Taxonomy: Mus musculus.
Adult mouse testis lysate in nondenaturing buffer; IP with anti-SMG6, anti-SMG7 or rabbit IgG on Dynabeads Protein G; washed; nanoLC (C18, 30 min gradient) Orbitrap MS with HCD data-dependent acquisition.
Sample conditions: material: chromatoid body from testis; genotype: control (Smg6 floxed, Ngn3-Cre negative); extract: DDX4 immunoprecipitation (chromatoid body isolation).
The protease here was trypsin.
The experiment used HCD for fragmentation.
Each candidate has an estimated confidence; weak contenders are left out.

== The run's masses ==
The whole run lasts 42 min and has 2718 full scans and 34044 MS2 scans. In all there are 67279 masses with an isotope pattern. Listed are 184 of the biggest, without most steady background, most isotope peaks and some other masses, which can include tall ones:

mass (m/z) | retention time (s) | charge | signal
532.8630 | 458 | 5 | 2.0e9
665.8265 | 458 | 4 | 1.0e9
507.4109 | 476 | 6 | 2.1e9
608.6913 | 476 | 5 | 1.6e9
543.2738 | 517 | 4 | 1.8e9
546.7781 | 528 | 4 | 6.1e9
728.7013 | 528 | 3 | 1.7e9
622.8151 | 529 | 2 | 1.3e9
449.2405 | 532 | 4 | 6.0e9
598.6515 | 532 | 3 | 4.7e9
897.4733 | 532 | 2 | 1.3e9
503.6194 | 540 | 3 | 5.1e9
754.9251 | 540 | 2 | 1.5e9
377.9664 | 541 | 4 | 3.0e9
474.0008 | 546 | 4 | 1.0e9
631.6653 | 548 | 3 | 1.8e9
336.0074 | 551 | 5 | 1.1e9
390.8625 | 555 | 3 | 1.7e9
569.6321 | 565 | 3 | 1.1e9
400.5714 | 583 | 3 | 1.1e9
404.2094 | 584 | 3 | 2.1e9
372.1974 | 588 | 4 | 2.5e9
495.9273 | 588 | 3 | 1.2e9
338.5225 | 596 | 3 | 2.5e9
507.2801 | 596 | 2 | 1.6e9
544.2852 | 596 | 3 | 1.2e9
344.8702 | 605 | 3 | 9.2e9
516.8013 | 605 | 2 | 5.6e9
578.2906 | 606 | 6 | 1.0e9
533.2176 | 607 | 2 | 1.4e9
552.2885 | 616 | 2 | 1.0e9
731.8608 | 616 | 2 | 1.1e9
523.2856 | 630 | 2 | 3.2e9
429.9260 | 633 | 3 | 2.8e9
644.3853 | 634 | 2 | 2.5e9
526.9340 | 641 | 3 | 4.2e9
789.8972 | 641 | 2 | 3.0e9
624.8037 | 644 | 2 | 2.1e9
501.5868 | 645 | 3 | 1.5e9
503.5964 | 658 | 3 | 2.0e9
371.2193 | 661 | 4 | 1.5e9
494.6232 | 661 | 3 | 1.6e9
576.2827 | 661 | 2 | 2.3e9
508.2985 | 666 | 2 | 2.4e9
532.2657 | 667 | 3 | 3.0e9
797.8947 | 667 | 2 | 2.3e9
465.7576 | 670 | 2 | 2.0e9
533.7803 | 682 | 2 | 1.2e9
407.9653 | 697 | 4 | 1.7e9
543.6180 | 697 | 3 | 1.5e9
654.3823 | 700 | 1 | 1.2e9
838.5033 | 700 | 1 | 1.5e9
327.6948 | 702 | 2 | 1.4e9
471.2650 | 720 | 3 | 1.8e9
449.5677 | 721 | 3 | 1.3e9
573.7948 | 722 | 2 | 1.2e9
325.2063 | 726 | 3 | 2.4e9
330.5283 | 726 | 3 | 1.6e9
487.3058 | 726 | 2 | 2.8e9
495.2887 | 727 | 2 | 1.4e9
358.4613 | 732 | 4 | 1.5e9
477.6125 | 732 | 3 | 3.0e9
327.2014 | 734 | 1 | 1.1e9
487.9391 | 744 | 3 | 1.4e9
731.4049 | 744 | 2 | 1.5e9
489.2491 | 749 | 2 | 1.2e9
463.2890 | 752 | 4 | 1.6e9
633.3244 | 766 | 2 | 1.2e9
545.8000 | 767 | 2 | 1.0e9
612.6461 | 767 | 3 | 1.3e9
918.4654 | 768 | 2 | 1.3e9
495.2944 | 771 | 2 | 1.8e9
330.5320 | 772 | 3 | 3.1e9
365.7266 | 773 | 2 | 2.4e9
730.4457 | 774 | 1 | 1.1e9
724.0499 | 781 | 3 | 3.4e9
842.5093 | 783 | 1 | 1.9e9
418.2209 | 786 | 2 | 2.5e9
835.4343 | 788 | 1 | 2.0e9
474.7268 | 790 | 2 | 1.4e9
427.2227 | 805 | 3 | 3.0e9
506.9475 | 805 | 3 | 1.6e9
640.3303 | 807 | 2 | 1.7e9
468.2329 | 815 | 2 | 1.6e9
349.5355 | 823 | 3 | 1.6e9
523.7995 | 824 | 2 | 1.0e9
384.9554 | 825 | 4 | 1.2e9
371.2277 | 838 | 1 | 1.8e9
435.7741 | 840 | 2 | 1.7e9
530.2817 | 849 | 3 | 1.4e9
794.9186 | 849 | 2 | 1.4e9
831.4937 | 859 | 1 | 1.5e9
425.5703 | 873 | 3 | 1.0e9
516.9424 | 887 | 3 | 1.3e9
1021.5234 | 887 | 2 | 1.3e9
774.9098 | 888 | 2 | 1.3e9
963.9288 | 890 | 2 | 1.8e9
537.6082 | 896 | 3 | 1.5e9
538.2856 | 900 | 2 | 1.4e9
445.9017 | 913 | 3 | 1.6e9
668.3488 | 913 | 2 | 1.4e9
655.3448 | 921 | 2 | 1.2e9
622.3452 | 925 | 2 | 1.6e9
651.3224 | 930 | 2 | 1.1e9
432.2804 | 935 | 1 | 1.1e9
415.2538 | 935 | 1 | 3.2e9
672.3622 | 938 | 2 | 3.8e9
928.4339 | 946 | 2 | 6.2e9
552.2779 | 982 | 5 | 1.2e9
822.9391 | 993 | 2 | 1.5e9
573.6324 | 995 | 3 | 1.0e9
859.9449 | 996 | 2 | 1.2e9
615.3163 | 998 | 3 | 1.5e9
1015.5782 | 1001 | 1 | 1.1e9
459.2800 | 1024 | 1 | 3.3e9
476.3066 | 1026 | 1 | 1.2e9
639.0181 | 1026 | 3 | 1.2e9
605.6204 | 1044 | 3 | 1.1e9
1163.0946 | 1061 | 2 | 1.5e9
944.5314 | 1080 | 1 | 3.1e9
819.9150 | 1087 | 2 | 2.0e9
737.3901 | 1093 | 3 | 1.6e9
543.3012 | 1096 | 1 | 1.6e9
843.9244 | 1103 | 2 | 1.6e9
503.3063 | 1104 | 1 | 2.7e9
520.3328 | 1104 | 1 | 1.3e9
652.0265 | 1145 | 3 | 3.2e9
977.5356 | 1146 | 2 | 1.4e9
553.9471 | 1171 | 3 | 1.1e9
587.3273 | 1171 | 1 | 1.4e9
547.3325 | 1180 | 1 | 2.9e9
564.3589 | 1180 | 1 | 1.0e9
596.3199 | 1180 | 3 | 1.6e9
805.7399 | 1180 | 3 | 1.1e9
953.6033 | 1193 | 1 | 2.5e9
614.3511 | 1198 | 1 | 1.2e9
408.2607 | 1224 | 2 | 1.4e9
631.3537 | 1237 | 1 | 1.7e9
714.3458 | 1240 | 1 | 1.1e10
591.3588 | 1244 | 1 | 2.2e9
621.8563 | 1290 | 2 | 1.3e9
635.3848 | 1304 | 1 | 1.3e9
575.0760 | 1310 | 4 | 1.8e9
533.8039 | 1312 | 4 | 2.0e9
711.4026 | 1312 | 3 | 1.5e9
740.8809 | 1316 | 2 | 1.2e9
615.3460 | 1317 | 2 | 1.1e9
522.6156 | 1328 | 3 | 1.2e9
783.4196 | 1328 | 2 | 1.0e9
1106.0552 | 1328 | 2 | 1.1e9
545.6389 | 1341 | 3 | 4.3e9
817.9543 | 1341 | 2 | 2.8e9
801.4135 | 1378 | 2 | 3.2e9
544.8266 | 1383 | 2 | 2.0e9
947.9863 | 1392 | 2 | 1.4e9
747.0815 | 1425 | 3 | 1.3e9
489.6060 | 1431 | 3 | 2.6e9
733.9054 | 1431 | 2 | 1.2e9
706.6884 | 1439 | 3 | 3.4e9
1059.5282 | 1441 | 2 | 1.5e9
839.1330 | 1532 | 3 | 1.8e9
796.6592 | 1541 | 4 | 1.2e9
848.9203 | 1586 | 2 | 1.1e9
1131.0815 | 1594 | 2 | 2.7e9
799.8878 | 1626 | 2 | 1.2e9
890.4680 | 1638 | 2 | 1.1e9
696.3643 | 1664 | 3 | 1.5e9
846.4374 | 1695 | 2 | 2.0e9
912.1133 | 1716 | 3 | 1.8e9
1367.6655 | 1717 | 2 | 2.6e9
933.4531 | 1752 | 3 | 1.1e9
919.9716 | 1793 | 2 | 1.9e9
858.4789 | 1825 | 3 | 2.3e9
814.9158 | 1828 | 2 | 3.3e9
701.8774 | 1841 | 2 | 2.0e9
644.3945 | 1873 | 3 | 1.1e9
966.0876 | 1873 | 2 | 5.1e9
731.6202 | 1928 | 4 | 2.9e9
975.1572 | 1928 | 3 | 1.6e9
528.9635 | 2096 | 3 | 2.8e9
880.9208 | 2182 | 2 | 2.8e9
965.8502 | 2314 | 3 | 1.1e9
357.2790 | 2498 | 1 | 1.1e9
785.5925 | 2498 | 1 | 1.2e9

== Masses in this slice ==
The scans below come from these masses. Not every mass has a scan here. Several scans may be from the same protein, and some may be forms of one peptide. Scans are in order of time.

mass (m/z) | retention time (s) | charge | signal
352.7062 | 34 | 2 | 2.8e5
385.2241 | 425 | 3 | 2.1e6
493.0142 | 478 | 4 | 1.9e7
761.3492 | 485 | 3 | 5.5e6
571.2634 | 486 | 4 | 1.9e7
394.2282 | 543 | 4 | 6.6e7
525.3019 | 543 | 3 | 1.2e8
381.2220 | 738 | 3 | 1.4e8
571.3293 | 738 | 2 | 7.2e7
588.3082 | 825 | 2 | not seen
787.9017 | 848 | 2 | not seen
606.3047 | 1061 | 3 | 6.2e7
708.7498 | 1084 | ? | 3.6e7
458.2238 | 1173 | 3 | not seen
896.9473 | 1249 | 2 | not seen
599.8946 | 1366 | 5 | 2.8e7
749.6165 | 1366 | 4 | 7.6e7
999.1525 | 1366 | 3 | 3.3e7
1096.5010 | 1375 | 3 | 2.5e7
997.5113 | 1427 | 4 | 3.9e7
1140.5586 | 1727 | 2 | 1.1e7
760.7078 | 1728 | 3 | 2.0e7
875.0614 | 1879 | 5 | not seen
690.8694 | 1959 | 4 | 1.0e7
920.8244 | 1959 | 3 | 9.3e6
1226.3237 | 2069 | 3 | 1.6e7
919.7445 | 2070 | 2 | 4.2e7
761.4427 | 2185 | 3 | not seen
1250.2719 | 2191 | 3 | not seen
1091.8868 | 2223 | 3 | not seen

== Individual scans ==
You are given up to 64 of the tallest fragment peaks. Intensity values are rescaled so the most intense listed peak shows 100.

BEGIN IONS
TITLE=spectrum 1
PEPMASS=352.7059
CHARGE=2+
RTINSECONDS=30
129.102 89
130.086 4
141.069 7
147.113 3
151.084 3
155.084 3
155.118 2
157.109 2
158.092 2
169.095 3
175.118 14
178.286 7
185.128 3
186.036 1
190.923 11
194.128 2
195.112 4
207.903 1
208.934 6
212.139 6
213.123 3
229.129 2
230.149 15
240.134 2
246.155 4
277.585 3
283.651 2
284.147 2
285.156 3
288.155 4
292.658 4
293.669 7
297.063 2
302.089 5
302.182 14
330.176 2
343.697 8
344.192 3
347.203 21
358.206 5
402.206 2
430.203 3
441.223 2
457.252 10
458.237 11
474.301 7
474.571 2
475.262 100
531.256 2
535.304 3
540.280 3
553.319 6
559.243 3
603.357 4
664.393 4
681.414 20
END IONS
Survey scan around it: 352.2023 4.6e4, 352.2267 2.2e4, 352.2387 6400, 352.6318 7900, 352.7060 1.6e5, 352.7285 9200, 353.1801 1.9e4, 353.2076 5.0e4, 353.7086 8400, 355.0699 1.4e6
Candidate: KTATAGR (0.30) or anything else (0.70)
From: SLIT-ROBO Rho GTPase-activating protein 2 (Srgap2, Q91Z67), if the peptide is right
Fragment assignments:
y1-H2O 157.109
y1-NH3 158.092
y1 175.118
b2-H2O 212.139
b2-NH3 213.123
y5-H2O^2 229.129
b2 230.149
prec-H2O^2 343.697
prec-NH3^2 344.192
y5-H2O 457.252
y5-NH3 458.237
y5 475.262

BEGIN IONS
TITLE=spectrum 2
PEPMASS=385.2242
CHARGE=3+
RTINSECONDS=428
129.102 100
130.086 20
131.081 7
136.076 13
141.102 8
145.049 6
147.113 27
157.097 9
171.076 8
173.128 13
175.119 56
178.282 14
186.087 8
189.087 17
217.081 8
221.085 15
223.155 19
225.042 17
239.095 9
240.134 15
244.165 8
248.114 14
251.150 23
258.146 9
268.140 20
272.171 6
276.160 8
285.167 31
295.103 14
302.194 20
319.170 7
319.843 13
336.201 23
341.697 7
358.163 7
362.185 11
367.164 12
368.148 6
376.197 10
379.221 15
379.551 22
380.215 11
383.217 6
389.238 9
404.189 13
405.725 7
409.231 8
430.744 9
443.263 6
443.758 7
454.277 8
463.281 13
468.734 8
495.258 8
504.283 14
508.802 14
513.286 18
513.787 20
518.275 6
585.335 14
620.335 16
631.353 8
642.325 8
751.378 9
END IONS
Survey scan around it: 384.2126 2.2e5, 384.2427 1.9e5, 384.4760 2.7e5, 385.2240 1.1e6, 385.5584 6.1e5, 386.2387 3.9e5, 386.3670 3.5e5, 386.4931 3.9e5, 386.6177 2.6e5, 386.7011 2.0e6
Candidate: HLEKEKLEK (0.99)
From: Isoaspartyl peptidase/L-asparaginase (Asrgl1, Q8C0M9)
Fragment assignments:
y1-H2O 129.102
y1-NH3 130.086
y1 147.113
a2 223.155
b2 251.150
y2-H2O 258.146
y2 276.160
b5^2 319.170
b3-H2O 362.185
prec-H2O^3 379.221
prec-NH3^3 379.551
b6^2 383.217
y3 389.238
y7-H2O^2 443.263
b8^2 504.283
y8^2 508.802

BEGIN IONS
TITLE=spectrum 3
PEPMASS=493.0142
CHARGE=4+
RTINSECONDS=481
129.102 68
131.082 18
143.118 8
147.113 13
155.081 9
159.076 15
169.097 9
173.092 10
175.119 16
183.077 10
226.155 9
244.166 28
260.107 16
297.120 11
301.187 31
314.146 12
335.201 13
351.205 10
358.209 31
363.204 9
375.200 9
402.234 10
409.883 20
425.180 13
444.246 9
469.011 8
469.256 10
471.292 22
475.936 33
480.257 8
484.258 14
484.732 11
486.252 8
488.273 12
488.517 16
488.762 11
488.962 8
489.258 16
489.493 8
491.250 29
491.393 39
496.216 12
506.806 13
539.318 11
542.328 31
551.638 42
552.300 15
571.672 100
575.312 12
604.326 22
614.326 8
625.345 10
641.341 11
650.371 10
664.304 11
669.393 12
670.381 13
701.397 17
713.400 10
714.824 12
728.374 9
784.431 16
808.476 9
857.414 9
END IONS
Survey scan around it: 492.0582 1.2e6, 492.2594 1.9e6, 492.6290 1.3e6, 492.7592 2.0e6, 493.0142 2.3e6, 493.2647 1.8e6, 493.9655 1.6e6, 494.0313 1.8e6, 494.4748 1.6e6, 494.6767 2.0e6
Candidate: GTSAPAKESSQKGAPAVTPGK (0.90)
From: Treacle protein (Tcof1, O08784)
Fragment assignments:
y1-H2O 129.102
a2 131.082
y1 147.113
b2 159.076
y3 301.187
y7^2 335.201
y4 402.234
prec-NH3^4 488.762
y17^3 551.638
y18^3 575.312
y19^3 604.326
y7 669.393

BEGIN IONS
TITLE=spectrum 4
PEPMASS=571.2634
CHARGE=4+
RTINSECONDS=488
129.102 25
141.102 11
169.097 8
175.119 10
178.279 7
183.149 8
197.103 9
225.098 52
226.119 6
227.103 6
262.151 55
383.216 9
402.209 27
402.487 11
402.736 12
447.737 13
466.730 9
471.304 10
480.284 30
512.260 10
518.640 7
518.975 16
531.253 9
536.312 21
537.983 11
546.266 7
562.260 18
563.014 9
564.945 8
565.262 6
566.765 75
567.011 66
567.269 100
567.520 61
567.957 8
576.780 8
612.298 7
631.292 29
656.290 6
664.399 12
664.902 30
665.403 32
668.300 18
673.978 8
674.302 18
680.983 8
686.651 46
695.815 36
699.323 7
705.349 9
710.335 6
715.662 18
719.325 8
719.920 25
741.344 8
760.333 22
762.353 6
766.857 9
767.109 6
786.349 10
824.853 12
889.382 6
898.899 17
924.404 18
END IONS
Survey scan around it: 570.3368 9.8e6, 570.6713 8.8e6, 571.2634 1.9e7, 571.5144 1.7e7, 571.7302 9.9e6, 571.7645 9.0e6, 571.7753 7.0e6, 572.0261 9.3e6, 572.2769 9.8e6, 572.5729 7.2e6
Candidate: HSPLTSGTRGDC[+57.0215]VQSHGQDSR (0.90)
From: Histone-lysine N-methyltransferase, H3 lysine-79 specific (Dot1l, H9LAN6)
Fragment assignments:
y1 175.119
a2 197.103
b2 225.098
y2 262.151
int. SGTR 402.209
b11-H2O^2 546.266
y5 562.260
prec-H2O^4 566.765
prec-NH3^4 567.011
b19^3 674.302
y19^3 686.651
y6 699.323
y20^3 715.662
y7 786.349
y17^2 924.404

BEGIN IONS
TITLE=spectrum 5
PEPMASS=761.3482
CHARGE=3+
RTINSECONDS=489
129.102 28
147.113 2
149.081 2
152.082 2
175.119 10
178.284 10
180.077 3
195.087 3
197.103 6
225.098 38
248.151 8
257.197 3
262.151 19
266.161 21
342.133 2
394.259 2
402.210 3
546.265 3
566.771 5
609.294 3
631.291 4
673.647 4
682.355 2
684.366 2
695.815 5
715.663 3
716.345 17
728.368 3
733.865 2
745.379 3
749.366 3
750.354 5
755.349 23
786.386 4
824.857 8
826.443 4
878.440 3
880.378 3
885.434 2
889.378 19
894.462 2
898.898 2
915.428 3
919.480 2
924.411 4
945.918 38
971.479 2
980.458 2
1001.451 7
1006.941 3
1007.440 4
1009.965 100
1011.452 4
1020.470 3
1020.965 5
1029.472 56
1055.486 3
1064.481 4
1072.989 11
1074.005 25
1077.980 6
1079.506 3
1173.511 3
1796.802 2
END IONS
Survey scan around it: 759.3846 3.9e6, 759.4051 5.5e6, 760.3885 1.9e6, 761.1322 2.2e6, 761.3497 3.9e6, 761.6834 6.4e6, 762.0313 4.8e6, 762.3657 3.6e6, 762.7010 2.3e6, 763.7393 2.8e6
Same neutral mass as scan 4, at another charge and at about the same time. Shared peaks include that scan's b2, y1, y2, y17^2 and y20^3.
Candidate: HSPLTSGTRGDC[+57.0215]VQSHGQDSR (0.90)
From: Histone-lysine N-methyltransferase, H3 lysine-79 specific (Dot1l, H9LAN6)
Fragment assignments:
y1 175.119
a2 197.103
b2 225.098
y2 262.151
int. SGTR 402.210
b11-H2O^2 546.265
y20^3 715.663
prec-H2O^3 755.349
b9-H2O 919.480
y17^2 924.411
y19-H2O^2 1020.470
y19-NH3^2 1020.965
y19^2 1029.472
y20-NH3^2 1064.481
y20^2 1072.989
y10 1173.511

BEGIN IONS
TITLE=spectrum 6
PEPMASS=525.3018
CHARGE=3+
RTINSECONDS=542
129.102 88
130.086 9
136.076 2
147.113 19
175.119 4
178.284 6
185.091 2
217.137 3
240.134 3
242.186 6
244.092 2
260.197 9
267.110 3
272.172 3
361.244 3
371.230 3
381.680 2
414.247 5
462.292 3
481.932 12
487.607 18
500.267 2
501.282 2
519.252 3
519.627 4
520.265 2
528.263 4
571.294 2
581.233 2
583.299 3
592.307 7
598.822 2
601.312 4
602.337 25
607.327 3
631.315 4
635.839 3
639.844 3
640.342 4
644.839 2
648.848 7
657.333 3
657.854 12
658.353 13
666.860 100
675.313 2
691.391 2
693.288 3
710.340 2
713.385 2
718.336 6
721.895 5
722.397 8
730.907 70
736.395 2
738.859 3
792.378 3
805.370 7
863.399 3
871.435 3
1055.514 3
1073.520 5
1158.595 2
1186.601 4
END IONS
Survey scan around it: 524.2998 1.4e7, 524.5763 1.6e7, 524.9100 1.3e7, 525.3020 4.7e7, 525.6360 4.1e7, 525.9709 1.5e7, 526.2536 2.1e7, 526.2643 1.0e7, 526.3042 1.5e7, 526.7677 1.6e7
Candidate: IKELRENTQTTIK (0.99)
From: Heterogeneous nuclear ribonucleoprotein K (Hnrnpk, P61979)
Fragment assignments:
y1-H2O 129.102
y1-NH3 130.086
y1 147.113
b2 242.186
int. EN 244.092
y2 260.197
y3 361.244
b3 371.230
y4 462.292
y12^3 487.607
prec-NH3^3 519.627
b10-NH3^2 598.822
y10^2 602.337
b10^2 607.327
b11-H2O^2 648.848
b11^2 657.854
b11^2 13C 658.353
y11^2 666.860
y6 691.391
y12-H2O^2 721.895
y12-NH3^2 722.397
y12^2 730.907

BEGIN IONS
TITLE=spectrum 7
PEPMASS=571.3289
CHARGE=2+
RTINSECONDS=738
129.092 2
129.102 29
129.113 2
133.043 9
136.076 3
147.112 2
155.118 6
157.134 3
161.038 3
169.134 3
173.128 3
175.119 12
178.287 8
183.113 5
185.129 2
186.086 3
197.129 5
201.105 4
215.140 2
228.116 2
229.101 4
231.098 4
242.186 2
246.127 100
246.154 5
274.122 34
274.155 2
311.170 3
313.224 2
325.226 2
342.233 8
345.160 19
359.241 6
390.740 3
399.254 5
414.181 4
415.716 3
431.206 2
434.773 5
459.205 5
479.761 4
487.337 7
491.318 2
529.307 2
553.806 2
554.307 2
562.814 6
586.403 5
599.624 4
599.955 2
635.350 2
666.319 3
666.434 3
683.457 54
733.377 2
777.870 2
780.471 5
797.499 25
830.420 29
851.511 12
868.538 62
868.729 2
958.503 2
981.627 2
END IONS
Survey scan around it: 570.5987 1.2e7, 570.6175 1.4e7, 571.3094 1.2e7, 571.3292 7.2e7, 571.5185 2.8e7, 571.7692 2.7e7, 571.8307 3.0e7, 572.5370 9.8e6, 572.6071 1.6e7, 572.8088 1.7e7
Candidate: C[+57.0215]IANPVKLAR (0.99)
From: Isoaspartyl peptidase/L-asparaginase (Asrgl1, Q8C0M9)
Fragment assignments:
immonium R 129.113
a1 133.043
int. IA-CO 157.134
int. PV-CO 169.134
y1 175.119
int. IA 185.129
int. AN 186.086
int. PV 197.129
int. KL 242.186
a2 246.127
y2 246.154
b2 274.122
int. NPV 311.170
int. KLA 313.224
int. PVK 325.226
y6^2 342.233
b3 345.160
y3 359.241
y7-NH3^2 390.740
y7^2 399.254
a4 431.206
y8^2 434.773
b4 459.205
y4 487.337
y9^2 491.318
prec-NH3^2 562.814
y5 586.403
y6-NH3 666.434
y6 683.457
y7-NH3 780.471
y7 797.499
y8-NH3 851.511
y8 868.538
y9 981.627

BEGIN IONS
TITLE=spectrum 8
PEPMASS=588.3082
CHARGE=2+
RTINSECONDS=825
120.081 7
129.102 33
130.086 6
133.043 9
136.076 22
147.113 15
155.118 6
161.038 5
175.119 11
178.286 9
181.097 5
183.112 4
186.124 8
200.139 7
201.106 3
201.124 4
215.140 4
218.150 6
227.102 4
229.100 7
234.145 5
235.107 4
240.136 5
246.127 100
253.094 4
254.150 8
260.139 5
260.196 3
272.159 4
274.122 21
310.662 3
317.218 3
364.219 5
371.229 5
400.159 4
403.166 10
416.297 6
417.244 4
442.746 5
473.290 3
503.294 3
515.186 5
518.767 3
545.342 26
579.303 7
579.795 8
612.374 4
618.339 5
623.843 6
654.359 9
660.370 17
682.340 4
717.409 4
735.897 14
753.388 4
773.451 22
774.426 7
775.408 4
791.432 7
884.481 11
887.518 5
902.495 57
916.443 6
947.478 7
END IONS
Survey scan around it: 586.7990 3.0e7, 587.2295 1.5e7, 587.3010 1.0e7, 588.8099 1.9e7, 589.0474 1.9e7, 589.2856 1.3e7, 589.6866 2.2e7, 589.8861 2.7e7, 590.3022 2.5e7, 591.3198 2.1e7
Candidate: C[+57.0215]IELDERLK (0.99)
From: COP9 signalosome complex subunit 3 (Cops3, O88543)
Fragment assignments:
y1-H2O 129.102
y1-NH3 130.086
a1 133.043
y1 147.113
a2 246.127
y2 260.196
b2 274.122
b3 403.166
y3 416.297
y7-H2O^2 442.746
y4 545.342
prec-H2O^2 579.303
prec-NH3^2 579.795
y5 660.370
y6 773.451
y7-H2O 884.481
y7 902.495

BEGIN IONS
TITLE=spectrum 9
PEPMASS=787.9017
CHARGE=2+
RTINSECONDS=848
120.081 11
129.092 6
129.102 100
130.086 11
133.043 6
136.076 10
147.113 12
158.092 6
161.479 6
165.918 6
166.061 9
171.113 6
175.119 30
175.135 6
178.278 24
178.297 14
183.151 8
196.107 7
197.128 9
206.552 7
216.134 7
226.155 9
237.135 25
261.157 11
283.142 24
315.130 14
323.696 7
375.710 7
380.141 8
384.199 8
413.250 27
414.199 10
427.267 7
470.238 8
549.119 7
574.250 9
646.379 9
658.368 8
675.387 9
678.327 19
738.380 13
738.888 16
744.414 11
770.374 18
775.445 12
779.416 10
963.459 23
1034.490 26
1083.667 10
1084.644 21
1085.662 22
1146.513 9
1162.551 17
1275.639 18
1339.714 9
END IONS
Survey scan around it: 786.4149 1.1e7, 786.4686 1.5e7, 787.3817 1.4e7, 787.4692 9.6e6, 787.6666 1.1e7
Candidate: NGKLQAGIDLC[+57.0215]ETR (0.90)
From: Isoaspartyl peptidase/L-asparaginase (Asrgl1, Q8C0M9)
Fragment assignments:
immonium C(cam) 133.043
y1-NH3 158.092
y1 175.119
b3-NH3 283.142
b4 413.250
int. GKLQ 427.267
y5 678.327
y8 963.459
y9 1034.490
y10 1162.551
y11 1275.639

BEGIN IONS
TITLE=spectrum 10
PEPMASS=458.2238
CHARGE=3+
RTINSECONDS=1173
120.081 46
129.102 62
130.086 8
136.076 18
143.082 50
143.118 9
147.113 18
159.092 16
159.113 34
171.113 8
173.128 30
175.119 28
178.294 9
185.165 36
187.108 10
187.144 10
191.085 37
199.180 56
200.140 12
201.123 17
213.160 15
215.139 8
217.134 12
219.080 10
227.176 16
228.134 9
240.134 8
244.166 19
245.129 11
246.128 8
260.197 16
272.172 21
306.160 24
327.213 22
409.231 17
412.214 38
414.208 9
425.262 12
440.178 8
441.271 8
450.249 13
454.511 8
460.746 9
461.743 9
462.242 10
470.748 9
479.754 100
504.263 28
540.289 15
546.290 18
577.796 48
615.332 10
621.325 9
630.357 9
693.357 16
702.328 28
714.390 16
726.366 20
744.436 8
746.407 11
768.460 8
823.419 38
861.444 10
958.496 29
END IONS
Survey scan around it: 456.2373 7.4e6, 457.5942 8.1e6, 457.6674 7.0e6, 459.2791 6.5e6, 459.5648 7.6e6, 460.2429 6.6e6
Candidate: SMFSNLFHHPR (0.99)
From: Cilia- and flagella-associated protein 91 (Cfap91, Q8BRC6)
Fragment assignments:
immonium F 120.081
y1 175.119
a2 191.085
b2 219.080
y2 272.172
y3 409.231
y7^2 460.746
y8^2 504.263
y4 546.290
y9^2 577.796
y5 693.357

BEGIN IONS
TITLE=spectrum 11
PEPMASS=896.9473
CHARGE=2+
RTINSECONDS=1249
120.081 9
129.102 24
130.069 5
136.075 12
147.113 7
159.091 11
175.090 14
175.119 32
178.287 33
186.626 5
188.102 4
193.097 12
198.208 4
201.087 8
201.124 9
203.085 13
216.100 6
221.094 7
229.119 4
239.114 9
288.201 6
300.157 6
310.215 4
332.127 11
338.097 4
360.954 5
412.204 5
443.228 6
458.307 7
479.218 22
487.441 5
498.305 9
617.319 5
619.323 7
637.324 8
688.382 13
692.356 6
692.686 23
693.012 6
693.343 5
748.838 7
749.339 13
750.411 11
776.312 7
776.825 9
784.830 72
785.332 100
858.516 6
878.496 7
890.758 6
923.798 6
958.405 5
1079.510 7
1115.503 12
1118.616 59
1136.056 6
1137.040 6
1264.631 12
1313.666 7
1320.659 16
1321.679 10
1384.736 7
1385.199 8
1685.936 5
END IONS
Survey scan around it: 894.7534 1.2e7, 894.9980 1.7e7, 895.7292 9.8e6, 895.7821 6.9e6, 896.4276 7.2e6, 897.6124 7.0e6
Candidate: unassigned

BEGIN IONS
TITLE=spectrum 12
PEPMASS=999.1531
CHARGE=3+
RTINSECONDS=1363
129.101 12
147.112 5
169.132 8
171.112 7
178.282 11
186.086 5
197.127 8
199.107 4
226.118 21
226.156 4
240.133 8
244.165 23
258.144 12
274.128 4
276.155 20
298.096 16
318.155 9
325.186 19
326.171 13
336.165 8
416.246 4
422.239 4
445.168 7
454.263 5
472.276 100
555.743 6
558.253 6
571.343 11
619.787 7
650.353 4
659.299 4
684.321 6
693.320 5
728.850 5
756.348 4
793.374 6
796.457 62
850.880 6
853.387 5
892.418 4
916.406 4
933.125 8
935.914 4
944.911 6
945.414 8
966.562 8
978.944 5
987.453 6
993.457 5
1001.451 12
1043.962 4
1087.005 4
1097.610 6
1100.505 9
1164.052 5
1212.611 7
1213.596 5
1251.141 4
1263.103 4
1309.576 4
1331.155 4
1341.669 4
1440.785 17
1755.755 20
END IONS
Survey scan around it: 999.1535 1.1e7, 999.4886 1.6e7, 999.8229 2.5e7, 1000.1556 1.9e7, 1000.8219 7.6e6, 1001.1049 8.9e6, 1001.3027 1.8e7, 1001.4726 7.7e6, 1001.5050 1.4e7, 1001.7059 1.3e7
Candidate: TPHC[+57.0215]FLTGHGAEKFAEDMGIPQVPVEK (0.99)
From: Isoaspartyl peptidase/L-asparaginase (Asrgl1, Q8C0M9)
Fragment assignments:
y1-H2O 129.101
y1 147.112
int. VP-CO 169.132
a2 171.112
int. VP 197.127
b2 199.107
int. PQ 226.118
y2-H2O 258.144
y2 276.155
int. HC[+57.0215] 298.096
b3-H2O 318.155
int. PQV 325.186
int. PVE 326.171
b3 336.165
int. PQVP 422.239
y4-H2O 454.263
y4 472.276
y5 571.343
int. PQVPVE 650.353
b6 756.348
y7 796.457
b16^2 892.418
y9 966.562
b19^2 1043.962
y10 1097.610
b20^2 1100.505
y11 1212.611
y12 1341.669

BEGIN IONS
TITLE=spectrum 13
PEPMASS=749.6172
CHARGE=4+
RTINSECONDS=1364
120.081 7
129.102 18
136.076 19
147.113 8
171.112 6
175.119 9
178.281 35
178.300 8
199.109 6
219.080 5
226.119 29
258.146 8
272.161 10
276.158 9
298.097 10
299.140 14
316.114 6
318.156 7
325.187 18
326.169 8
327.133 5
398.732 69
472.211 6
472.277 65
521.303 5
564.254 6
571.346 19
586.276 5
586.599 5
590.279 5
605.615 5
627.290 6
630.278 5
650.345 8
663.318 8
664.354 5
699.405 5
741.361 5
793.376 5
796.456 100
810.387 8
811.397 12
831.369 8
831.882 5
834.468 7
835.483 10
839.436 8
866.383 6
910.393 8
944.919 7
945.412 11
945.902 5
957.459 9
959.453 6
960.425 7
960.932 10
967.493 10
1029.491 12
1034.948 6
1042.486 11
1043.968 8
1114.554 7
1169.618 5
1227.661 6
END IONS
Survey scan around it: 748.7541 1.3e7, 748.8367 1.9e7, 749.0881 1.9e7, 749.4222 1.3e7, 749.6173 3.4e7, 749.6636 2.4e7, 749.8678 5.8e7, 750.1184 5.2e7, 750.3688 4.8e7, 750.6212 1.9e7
The same neutral mass as scan 12, at another charge and at about the same time. The peaks in common include scan 12's b2, b19^2, y1, y2, y4, y5 and y7.
Candidate: TPHC[+57.0215]FLTGHGAEKFAEDMGIPQVPVEK (0.90)
From: Isoaspartyl peptidase/L-asparaginase (Asrgl1, Q8C0M9)
Fragment assignments:
immonium F 120.081
y1-H2O 129.102
y1 147.113
a2 171.112
b2 199.109
int. PQ 226.119
y2-H2O 258.146
int. LTG 272.161
y2 276.158
int. HC[+57.0215] 298.097
int. AED 316.114
b3-H2O 318.156
int. PQV 325.187
int. PVE 326.169
y7^2 398.732
y4 472.277
y5 571.346
b11^2 590.279
y6 699.405
y7 796.456
b19-H2O^2 1034.948
b19^2 1043.968

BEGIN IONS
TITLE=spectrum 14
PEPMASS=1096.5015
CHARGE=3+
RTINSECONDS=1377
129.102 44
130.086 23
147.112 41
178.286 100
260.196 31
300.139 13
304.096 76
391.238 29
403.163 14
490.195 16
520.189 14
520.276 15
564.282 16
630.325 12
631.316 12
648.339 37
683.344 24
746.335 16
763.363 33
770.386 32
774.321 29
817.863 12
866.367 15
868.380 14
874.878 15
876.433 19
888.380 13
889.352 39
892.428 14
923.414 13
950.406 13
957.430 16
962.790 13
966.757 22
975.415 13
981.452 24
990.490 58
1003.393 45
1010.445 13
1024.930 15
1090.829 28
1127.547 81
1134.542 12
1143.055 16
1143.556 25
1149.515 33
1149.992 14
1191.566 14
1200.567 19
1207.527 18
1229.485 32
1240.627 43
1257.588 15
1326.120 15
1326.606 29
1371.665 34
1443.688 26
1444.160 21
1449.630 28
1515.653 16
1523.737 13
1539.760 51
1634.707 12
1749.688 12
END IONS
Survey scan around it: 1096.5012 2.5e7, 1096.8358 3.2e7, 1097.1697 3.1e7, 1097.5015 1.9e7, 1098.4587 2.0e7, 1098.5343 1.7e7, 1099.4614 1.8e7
Candidate: DGMVSFHDNPEKYNNPAMLHNIDQEMLK (0.99)
From: COP9 signalosome complex subunit 3 (Cops3, O88543)
Fragment assignments:
y1-H2O 129.102
y1-NH3 130.086
y1 147.112
y2 260.196
int. PAM 300.139
b3 304.096
y3 391.238
b4 403.163
b5 490.195
y4 520.276
y9^2 564.282
y5-H2O 630.325
y5-NH3 631.316
y5 648.339
y6-NH3 746.335
y6 763.363
y13^2 770.386
b7 774.321
b15-NH3^2 866.367
b15^2 874.878
b8 889.352
b17-NH3^2 950.406
y8 990.490
b9 1003.393
prec-NH3^3 1090.829
y9 1127.547
y19-NH3^2 1134.542
y19^2 1143.055
y19^2 13C 1143.556
b20^2 1149.515
y20-NH3^2 1191.566
b11 1229.485
y10 1240.627
y21^2 1257.588
y22^2 1326.120
y11 1371.665
y13 1539.760
b14 1634.707

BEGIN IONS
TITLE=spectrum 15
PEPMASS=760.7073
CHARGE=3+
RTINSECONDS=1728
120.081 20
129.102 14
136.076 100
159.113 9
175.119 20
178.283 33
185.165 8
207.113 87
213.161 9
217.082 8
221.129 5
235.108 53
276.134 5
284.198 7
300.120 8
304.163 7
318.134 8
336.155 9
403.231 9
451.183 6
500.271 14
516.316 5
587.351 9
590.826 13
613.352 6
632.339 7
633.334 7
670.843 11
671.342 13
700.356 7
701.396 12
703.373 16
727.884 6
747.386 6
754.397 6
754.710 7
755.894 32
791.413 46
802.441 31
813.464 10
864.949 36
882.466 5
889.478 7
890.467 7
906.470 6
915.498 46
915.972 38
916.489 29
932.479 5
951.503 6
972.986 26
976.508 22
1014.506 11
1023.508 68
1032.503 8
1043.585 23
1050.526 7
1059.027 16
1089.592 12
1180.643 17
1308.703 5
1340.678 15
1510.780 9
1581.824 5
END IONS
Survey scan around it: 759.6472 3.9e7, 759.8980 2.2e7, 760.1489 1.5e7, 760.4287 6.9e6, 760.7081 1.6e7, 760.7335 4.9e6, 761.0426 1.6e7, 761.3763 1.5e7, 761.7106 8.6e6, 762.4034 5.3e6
Candidate: YATDTFAGLC[+57.0215]HQLTNALVER (0.99)
From: COP9 signalosome complex subunit 3 (Cops3, O88543)
Fragment assignments:
immonium F 120.081
immonium Y 136.076
y1 175.119
int. LV-CO 185.165
a2 207.113
int. LV 213.161
int. TD 217.082
b2 235.108
int. FAG 276.134
int. ALV 284.198
y2 304.163
b3 336.155
y3 403.231
b4 451.183
y4 516.316
y5 587.351
y10^2 590.826
y11^2 670.843
y11^2 13C 671.342
y6 701.396
y13-NH3^2 747.386
prec-H2O^3 754.710
y13^2 755.894
y14^2 791.413
y7 802.441
y15^2 864.949
y16-H2O^2 906.470
y17^2 972.986
y18-H2O^2 1014.506
y18^2 1023.508
y9 1043.585
y19^2 1059.027
y10 1180.643
y11 1340.678
y13 1510.780
y14 1581.824

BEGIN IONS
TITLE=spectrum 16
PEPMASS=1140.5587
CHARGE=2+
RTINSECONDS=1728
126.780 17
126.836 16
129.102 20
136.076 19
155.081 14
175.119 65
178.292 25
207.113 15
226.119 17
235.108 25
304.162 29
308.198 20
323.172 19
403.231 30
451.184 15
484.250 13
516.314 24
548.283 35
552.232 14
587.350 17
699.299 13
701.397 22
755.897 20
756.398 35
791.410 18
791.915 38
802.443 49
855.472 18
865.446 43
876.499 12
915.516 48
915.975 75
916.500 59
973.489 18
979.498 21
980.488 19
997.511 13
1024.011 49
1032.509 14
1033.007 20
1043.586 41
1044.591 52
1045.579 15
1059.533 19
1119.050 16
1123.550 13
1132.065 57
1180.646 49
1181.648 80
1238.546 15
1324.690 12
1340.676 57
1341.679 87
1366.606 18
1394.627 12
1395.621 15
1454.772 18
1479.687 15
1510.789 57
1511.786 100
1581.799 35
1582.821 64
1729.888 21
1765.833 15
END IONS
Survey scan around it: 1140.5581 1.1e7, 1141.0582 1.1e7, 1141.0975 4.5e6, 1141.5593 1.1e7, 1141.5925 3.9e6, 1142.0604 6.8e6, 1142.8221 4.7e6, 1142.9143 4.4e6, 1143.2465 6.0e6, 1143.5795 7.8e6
Same neutral mass as scan 15, in a different charge state and at about the same time. Recurring here: scan 15's y6, y7, y9, y10, y11, y13, y13^2 and y14^2.
Candidate: YATDTFAGLC[+57.0215]HQLTNALVER (0.99)
From: COP9 signalosome complex subunit 3 (Cops3, O88543)
Fragment assignments:
immonium Y 136.076
y1 175.119
a2 207.113
b2 235.108
y2 304.162
y3 403.231
b4 451.184
y4 516.314
b5 552.232
y5 587.350
b6 699.299
y6 701.397
y13^2 755.897
y13^2 13C 756.398
y14^2 791.410
y7 802.443
y9 1043.586
y9 13C 1044.591
y10 1180.646
y11 1340.676
y11 13C 1341.679
y13 1510.789
y13 13C 1511.786

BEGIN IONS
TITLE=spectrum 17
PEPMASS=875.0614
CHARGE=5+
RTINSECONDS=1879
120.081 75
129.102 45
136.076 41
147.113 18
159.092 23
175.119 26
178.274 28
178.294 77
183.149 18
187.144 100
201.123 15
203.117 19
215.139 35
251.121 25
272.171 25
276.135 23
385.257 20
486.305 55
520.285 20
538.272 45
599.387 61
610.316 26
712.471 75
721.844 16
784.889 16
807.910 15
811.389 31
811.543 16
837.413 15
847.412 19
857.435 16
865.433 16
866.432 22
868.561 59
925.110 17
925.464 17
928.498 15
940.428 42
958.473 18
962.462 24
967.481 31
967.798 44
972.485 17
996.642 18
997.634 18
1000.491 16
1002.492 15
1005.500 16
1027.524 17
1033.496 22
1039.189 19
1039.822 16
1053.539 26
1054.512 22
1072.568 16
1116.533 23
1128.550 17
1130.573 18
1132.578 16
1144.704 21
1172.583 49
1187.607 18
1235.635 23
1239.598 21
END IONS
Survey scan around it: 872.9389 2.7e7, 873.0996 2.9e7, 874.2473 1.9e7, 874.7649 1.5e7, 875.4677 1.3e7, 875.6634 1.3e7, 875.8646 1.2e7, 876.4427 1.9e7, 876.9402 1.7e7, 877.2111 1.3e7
Candidate: TLPITAHPEVFGLHENADITKDNQETNQLFQGVLLTLPR with an M+1 precursor (0.40) or TLPITAHPEVFGLHEN[+0.9840]ADITKDNQETNQLFQGVLLTLPR (0.15) or anything else (0.45)
Either deamidation, or the instrument picked a heavier isotope.
From: Dynein axonemal heavy chain 3 (Dnah3, Q8BW94), if the peptide is right
Fragment assignments, assuming the first:
immonium F 120.081
y1 175.119
a2 187.144
b2 215.139
y2 272.171
y3 385.257
y4 486.305
int. PITAH 520.285
y5 599.387
y6 712.471
y7 811.543
y8 868.561

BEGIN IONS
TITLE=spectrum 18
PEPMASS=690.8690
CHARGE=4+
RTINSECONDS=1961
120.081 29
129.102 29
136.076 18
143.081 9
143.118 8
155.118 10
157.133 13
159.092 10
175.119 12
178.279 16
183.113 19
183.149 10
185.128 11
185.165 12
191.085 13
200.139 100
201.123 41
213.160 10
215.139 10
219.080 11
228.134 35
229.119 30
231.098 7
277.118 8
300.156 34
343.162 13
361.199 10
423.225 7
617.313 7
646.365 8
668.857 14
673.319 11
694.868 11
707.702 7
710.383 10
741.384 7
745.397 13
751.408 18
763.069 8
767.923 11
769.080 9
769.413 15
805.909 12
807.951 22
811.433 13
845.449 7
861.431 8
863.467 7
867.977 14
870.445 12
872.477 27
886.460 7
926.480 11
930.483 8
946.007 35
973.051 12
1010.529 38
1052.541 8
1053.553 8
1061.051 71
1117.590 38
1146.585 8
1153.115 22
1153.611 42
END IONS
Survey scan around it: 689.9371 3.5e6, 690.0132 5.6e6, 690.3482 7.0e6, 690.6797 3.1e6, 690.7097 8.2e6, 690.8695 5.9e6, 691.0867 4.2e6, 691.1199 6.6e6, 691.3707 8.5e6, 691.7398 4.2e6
Candidate: NLDLALTEFELINKEEELLEKEK (0.99)
From: Dynein axonemal heavy chain 3 (Dnah3, Q8BW94)
Fragment assignments:
immonium F 120.081
y1-H2O 129.102
int. LA-CO 157.133
int. LA 185.128
a2 200.139
int. LD-CO 201.123
int. LT 215.139
b2 228.134
int. LD 229.119
int. TE 231.098
int. EF 277.118
int. DLA 300.156
b3 343.162
y11^2 694.868
y17^3 707.702
y18^3 745.397
y12^2 751.408
y19^3 769.080
y19^3 13C 769.413
b14^2 807.951
b15-H2O^2 863.467
b8 870.445
b15^2 872.477
y15^2 946.007
y16^2 1010.529
y17-NH3^2 1052.541
y17^2 1061.051
y18^2 1117.590
b10 1146.585
y19^2 1153.115
y19^2 13C 1153.611

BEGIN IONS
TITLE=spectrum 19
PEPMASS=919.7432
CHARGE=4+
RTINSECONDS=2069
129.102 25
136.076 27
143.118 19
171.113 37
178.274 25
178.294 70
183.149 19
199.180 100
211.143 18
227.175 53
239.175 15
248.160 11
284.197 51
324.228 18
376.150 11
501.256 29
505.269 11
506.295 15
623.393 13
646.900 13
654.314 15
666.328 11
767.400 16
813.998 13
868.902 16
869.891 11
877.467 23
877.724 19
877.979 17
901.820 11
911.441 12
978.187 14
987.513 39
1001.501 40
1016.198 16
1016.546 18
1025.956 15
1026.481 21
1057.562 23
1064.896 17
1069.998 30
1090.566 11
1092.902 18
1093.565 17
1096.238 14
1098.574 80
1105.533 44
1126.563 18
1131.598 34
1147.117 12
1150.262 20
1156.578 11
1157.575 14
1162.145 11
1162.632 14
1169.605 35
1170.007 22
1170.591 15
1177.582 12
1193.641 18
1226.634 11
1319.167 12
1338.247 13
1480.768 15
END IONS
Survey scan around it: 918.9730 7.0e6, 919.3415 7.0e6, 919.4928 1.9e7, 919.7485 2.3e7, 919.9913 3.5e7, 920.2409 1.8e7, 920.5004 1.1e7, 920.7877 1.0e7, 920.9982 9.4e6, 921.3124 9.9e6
Candidate: ILYDPLPIIWLKPGESASFLHQDIYVC[+57.0215]PVYK with an M+1 precursor (0.90) or VALVTFNSAAHNKPSLIRDLLDSVLPHLYNETK (0.05)
Another sequence also explains some of the peaks.
From: Dynein axonemal heavy chain 3 (Dnah3, Q8BW94)
Fragment assignments, assuming the first:
y1-H2O 129.102
immonium Y 136.076
a2 199.180
b2 227.175
int. LPI 324.228
int. YDP 376.150
b4 505.269
y4 506.295
int. PIIWL 623.393
y5 666.328
y7-NH3 911.441
y25^3 987.513
y27^3 1057.562
y19^2 1105.533
y29^3 1150.262
y9 1156.578
y9 13C 1157.575
y22^2 1319.167
y25^2 1480.768

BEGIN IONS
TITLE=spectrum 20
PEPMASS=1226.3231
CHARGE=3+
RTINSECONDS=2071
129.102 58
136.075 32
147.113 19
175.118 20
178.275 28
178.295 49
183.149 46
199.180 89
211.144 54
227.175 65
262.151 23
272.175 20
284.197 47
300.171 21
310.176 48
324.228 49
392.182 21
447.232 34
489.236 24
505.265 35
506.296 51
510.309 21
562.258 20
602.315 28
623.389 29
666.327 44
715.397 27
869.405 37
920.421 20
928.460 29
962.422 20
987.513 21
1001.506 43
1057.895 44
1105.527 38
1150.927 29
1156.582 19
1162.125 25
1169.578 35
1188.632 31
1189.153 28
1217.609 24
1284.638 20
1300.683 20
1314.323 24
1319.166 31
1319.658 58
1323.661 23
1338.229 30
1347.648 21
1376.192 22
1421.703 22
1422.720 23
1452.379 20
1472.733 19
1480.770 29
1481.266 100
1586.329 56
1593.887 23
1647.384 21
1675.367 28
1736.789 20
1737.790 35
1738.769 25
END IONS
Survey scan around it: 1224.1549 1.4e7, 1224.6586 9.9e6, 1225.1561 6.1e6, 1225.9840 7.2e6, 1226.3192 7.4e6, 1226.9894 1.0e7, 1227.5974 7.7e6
Candidate: ILYDPLPIIWLKPGESASFLHQDIYVC[+57.0215]PVYK with an M+2 precursor (0.99)
From: Dynein axonemal heavy chain 3 (Dnah3, Q8BW94)
Fragment assignments:
y1-H2O 129.102
immonium Y 136.075
y1 147.113
a2 199.180
b2 227.175
y2 310.176
int. LPI 324.228
int. LYD 392.182
int. LYDP 489.236
b4 505.265
y4 506.296
int. PIIW 510.309
b5 602.315
int. PIIWL 623.389
y5 666.327
b6 715.397
y7 928.460
y19^2 1105.527
y9 1156.582
y20^2 1169.578
y21-NH3^2 1217.609
y10 1284.638
y22^2 1319.166
y22^2 13C 1319.658
y11 1421.703
y25^2 1480.770
y25^2 13C 1481.266

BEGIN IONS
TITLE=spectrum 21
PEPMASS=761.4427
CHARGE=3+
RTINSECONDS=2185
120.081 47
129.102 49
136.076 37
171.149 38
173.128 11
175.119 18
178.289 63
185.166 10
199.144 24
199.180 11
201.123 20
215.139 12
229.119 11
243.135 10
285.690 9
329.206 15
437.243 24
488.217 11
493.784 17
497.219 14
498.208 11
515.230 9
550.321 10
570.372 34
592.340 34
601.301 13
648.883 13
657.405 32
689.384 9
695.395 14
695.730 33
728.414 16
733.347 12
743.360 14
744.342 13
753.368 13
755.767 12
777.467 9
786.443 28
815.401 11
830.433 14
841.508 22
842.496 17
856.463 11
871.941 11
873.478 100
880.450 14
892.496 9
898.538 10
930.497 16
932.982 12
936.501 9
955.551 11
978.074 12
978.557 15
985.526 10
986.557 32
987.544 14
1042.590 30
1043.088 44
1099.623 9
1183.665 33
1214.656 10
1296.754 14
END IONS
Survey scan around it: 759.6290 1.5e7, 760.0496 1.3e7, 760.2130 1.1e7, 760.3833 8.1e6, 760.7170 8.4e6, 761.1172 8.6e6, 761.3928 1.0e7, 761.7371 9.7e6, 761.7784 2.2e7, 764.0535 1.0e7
Candidate: VVEC[+57.0215]IKIILDLISESPIKGR (0.99)
From: Heterogeneous nuclear ribonucleoprotein K (Hnrnpk, P61979)
Fragment assignments:
a2 171.149
int. IS-CO 173.128
y1 175.119
b2 199.144
int. IS 201.123
int. VE 229.119
y5^2 285.690
y6^2 329.206
y8^2 437.243
b4 488.217
y9^2 493.784
y10^2 550.321
y5 570.372
b10^2 592.340
b5 601.301
b11^2 648.883
y6 657.405
y18^3 695.395
y18^3 13C 695.730
prec-NH3^3 755.767
y14^2 777.467
y7 786.443
y15^2 841.508
y8 873.478
y17^2 978.074
y9 986.557
y18^2 1042.590
y18^2 13C 1043.088
b10 1183.665
b11 1296.754

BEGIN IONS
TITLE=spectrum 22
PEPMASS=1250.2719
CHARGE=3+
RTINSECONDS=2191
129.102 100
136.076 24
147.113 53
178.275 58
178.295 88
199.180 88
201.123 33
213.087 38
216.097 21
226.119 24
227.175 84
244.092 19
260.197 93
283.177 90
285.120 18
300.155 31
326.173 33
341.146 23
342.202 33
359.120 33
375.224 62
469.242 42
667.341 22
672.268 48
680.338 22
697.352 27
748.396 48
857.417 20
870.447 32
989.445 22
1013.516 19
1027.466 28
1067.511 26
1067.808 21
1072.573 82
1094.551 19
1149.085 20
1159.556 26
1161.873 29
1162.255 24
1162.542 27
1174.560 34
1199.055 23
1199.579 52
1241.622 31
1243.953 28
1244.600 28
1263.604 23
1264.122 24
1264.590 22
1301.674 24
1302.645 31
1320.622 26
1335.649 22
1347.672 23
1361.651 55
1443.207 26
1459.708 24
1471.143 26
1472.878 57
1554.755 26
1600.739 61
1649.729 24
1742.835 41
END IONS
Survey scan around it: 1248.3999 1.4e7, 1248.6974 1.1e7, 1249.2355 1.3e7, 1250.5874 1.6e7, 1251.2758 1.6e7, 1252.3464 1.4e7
Candidate: not identified

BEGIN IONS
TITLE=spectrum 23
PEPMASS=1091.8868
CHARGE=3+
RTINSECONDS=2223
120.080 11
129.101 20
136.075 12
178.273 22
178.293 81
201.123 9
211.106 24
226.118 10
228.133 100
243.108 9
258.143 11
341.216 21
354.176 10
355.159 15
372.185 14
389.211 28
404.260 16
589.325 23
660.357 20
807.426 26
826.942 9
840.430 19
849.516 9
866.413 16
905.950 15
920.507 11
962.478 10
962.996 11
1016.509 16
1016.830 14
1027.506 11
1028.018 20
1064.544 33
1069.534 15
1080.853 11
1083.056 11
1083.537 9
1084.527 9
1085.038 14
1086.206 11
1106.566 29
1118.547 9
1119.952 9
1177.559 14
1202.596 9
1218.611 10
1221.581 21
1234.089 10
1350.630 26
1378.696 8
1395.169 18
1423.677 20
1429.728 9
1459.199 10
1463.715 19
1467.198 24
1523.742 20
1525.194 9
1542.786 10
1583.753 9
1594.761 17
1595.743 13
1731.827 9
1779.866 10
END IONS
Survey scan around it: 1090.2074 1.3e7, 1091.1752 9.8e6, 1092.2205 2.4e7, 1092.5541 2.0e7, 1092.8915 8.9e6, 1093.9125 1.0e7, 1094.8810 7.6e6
Candidate: VQLSGPQEAEKYVLHMIEDGEIFASINQK (0.99)
From: COP9 signalosome complex subunit 3 (Cops3, O88543)
Fragment assignments:
immonium F 120.080
y1-H2O 129.101
immonium Y 136.075
int. LS 201.123
b2-NH3 211.106
b2 228.133
int. NQ 243.108
y2-NH3 258.143
b3 341.216
int. PQE 355.159
y3-NH3 372.185
y3 389.211
y5 589.325
y6 660.357
y7 807.426
b15^2 840.430
y15^2 866.413
b16^2 905.950
y8 920.507
b17^2 962.478
b19^2 1084.527
b19^2 13C 1085.038
prec-NH3^3 1086.206
y10 1106.566
b21^2 1177.559
y11 1221.581
b22^2 1234.089
y12 1350.630
y24^2 1395.169
y25^2 1423.677
b13 1429.728
y13 1463.715
y26^2 1467.198
y27^2 1523.742
b14 1542.786
y14 1594.761
y15 1731.827

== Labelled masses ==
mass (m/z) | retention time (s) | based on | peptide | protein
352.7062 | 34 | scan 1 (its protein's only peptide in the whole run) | KTATAGR (only a guess) | Srgap2, if the peptide is right (rests on one peptide)
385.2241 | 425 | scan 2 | HLEKEKLEK | Asrgl1
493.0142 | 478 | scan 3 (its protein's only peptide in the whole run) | GTSAPAKESSQKGAPAVTPGK | Tcof1 (rests on one peptide)
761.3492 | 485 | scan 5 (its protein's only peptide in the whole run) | HSPLTSGTRGDC[+57.0215]VQSHGQDSR | Dot1l (rests on one peptide)
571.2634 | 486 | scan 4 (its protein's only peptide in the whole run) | HSPLTSGTRGDC[+57.0215]VQSHGQDSR | Dot1l (rests on one peptide)
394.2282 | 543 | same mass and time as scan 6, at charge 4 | IKELRENTQTTIK | Hnrnpk
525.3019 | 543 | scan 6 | IKELRENTQTTIK | Hnrnpk
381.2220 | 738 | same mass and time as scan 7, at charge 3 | C[+57.0215]IANPVKLAR | Asrgl1
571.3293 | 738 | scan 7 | C[+57.0215]IANPVKLAR | Asrgl1
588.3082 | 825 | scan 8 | C[+57.0215]IELDERLK | Cops3
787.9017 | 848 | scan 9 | NGKLQAGIDLC[+57.0215]ETR | Asrgl1
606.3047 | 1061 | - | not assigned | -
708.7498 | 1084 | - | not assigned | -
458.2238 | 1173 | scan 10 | SMFSNLFHHPR | Cfap91
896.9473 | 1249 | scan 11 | not assigned | -
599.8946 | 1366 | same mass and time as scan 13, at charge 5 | TPHC[+57.0215]FLTGHGAEKFAEDMGIPQVPVEK | Asrgl1
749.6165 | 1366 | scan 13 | TPHC[+57.0215]FLTGHGAEKFAEDMGIPQVPVEK | Asrgl1
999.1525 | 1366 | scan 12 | TPHC[+57.0215]FLTGHGAEKFAEDMGIPQVPVEK | Asrgl1
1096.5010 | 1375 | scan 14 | DGMVSFHDNPEKYNNPAMLHNIDQEMLK | Cops3
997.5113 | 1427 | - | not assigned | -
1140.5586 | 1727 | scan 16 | YATDTFAGLC[+57.0215]HQLTNALVER | Cops3
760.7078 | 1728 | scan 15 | YATDTFAGLC[+57.0215]HQLTNALVER | Cops3
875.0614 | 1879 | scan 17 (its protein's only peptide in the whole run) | TLPITAHPEVFGLHENADITKDNQETNQLFQGVLLTLPR with an M+1 precursor (only a guess) | Dnah3, if the peptide is right (rests on one peptide)
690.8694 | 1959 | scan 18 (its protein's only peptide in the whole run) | NLDLALTEFELINKEEELLEKEK | Dnah3 (rests on one peptide)
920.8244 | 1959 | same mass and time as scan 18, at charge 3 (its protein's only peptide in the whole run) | NLDLALTEFELINKEEELLEKEK | Dnah3 (rests on one peptide)
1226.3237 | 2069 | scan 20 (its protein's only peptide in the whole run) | ILYDPLPIIWLKPGESASFLHQDIYVC[+57.0215]PVYK with an M+2 precursor | Dnah3 (rests on one peptide)
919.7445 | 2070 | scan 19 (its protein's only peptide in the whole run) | ILYDPLPIIWLKPGESASFLHQDIYVC[+57.0215]PVYK with an M+1 precursor | Dnah3 (rests on one peptide)
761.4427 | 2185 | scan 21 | VVEC[+57.0215]IKIILDLISESPIKGR | Hnrnpk
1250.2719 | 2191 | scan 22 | not assigned | -
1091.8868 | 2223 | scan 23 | VQLSGPQEAEKYVLHMIEDGEIFASINQK | Cops3

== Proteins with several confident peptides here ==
- Scans 2, 7, 9, 12 and 13: 4 peptides of Isoaspartyl peptidase/L-asparaginase (Asrgl1, Q8C0M9). These scans cover residues 114-123, 129-155, 164-172 and 307-320 of its 326 residues.
- Scans 6 and 21: 2 peptides of Heterogeneous nuclear ribonucleoprotein K (Hnrnpk, P61979). These scans cover residues 167-179 and 202-221 of its 463 residues.
- Scans 8, 14, 15, 16 and 23: 4 peptides of COP9 signalosome complex subunit 3 (Cops3, O88543). These scans cover residues 95-114 and 326-391 of its 423 residues.
- Scans 18, 19 and 20: 2 peptides of Dynein axonemal heavy chain 3 (Dnah3, Q8BW94). These scans cover residues 798-820 and 4008-4038 of its 4083 residues. Scan 17 may belong here too.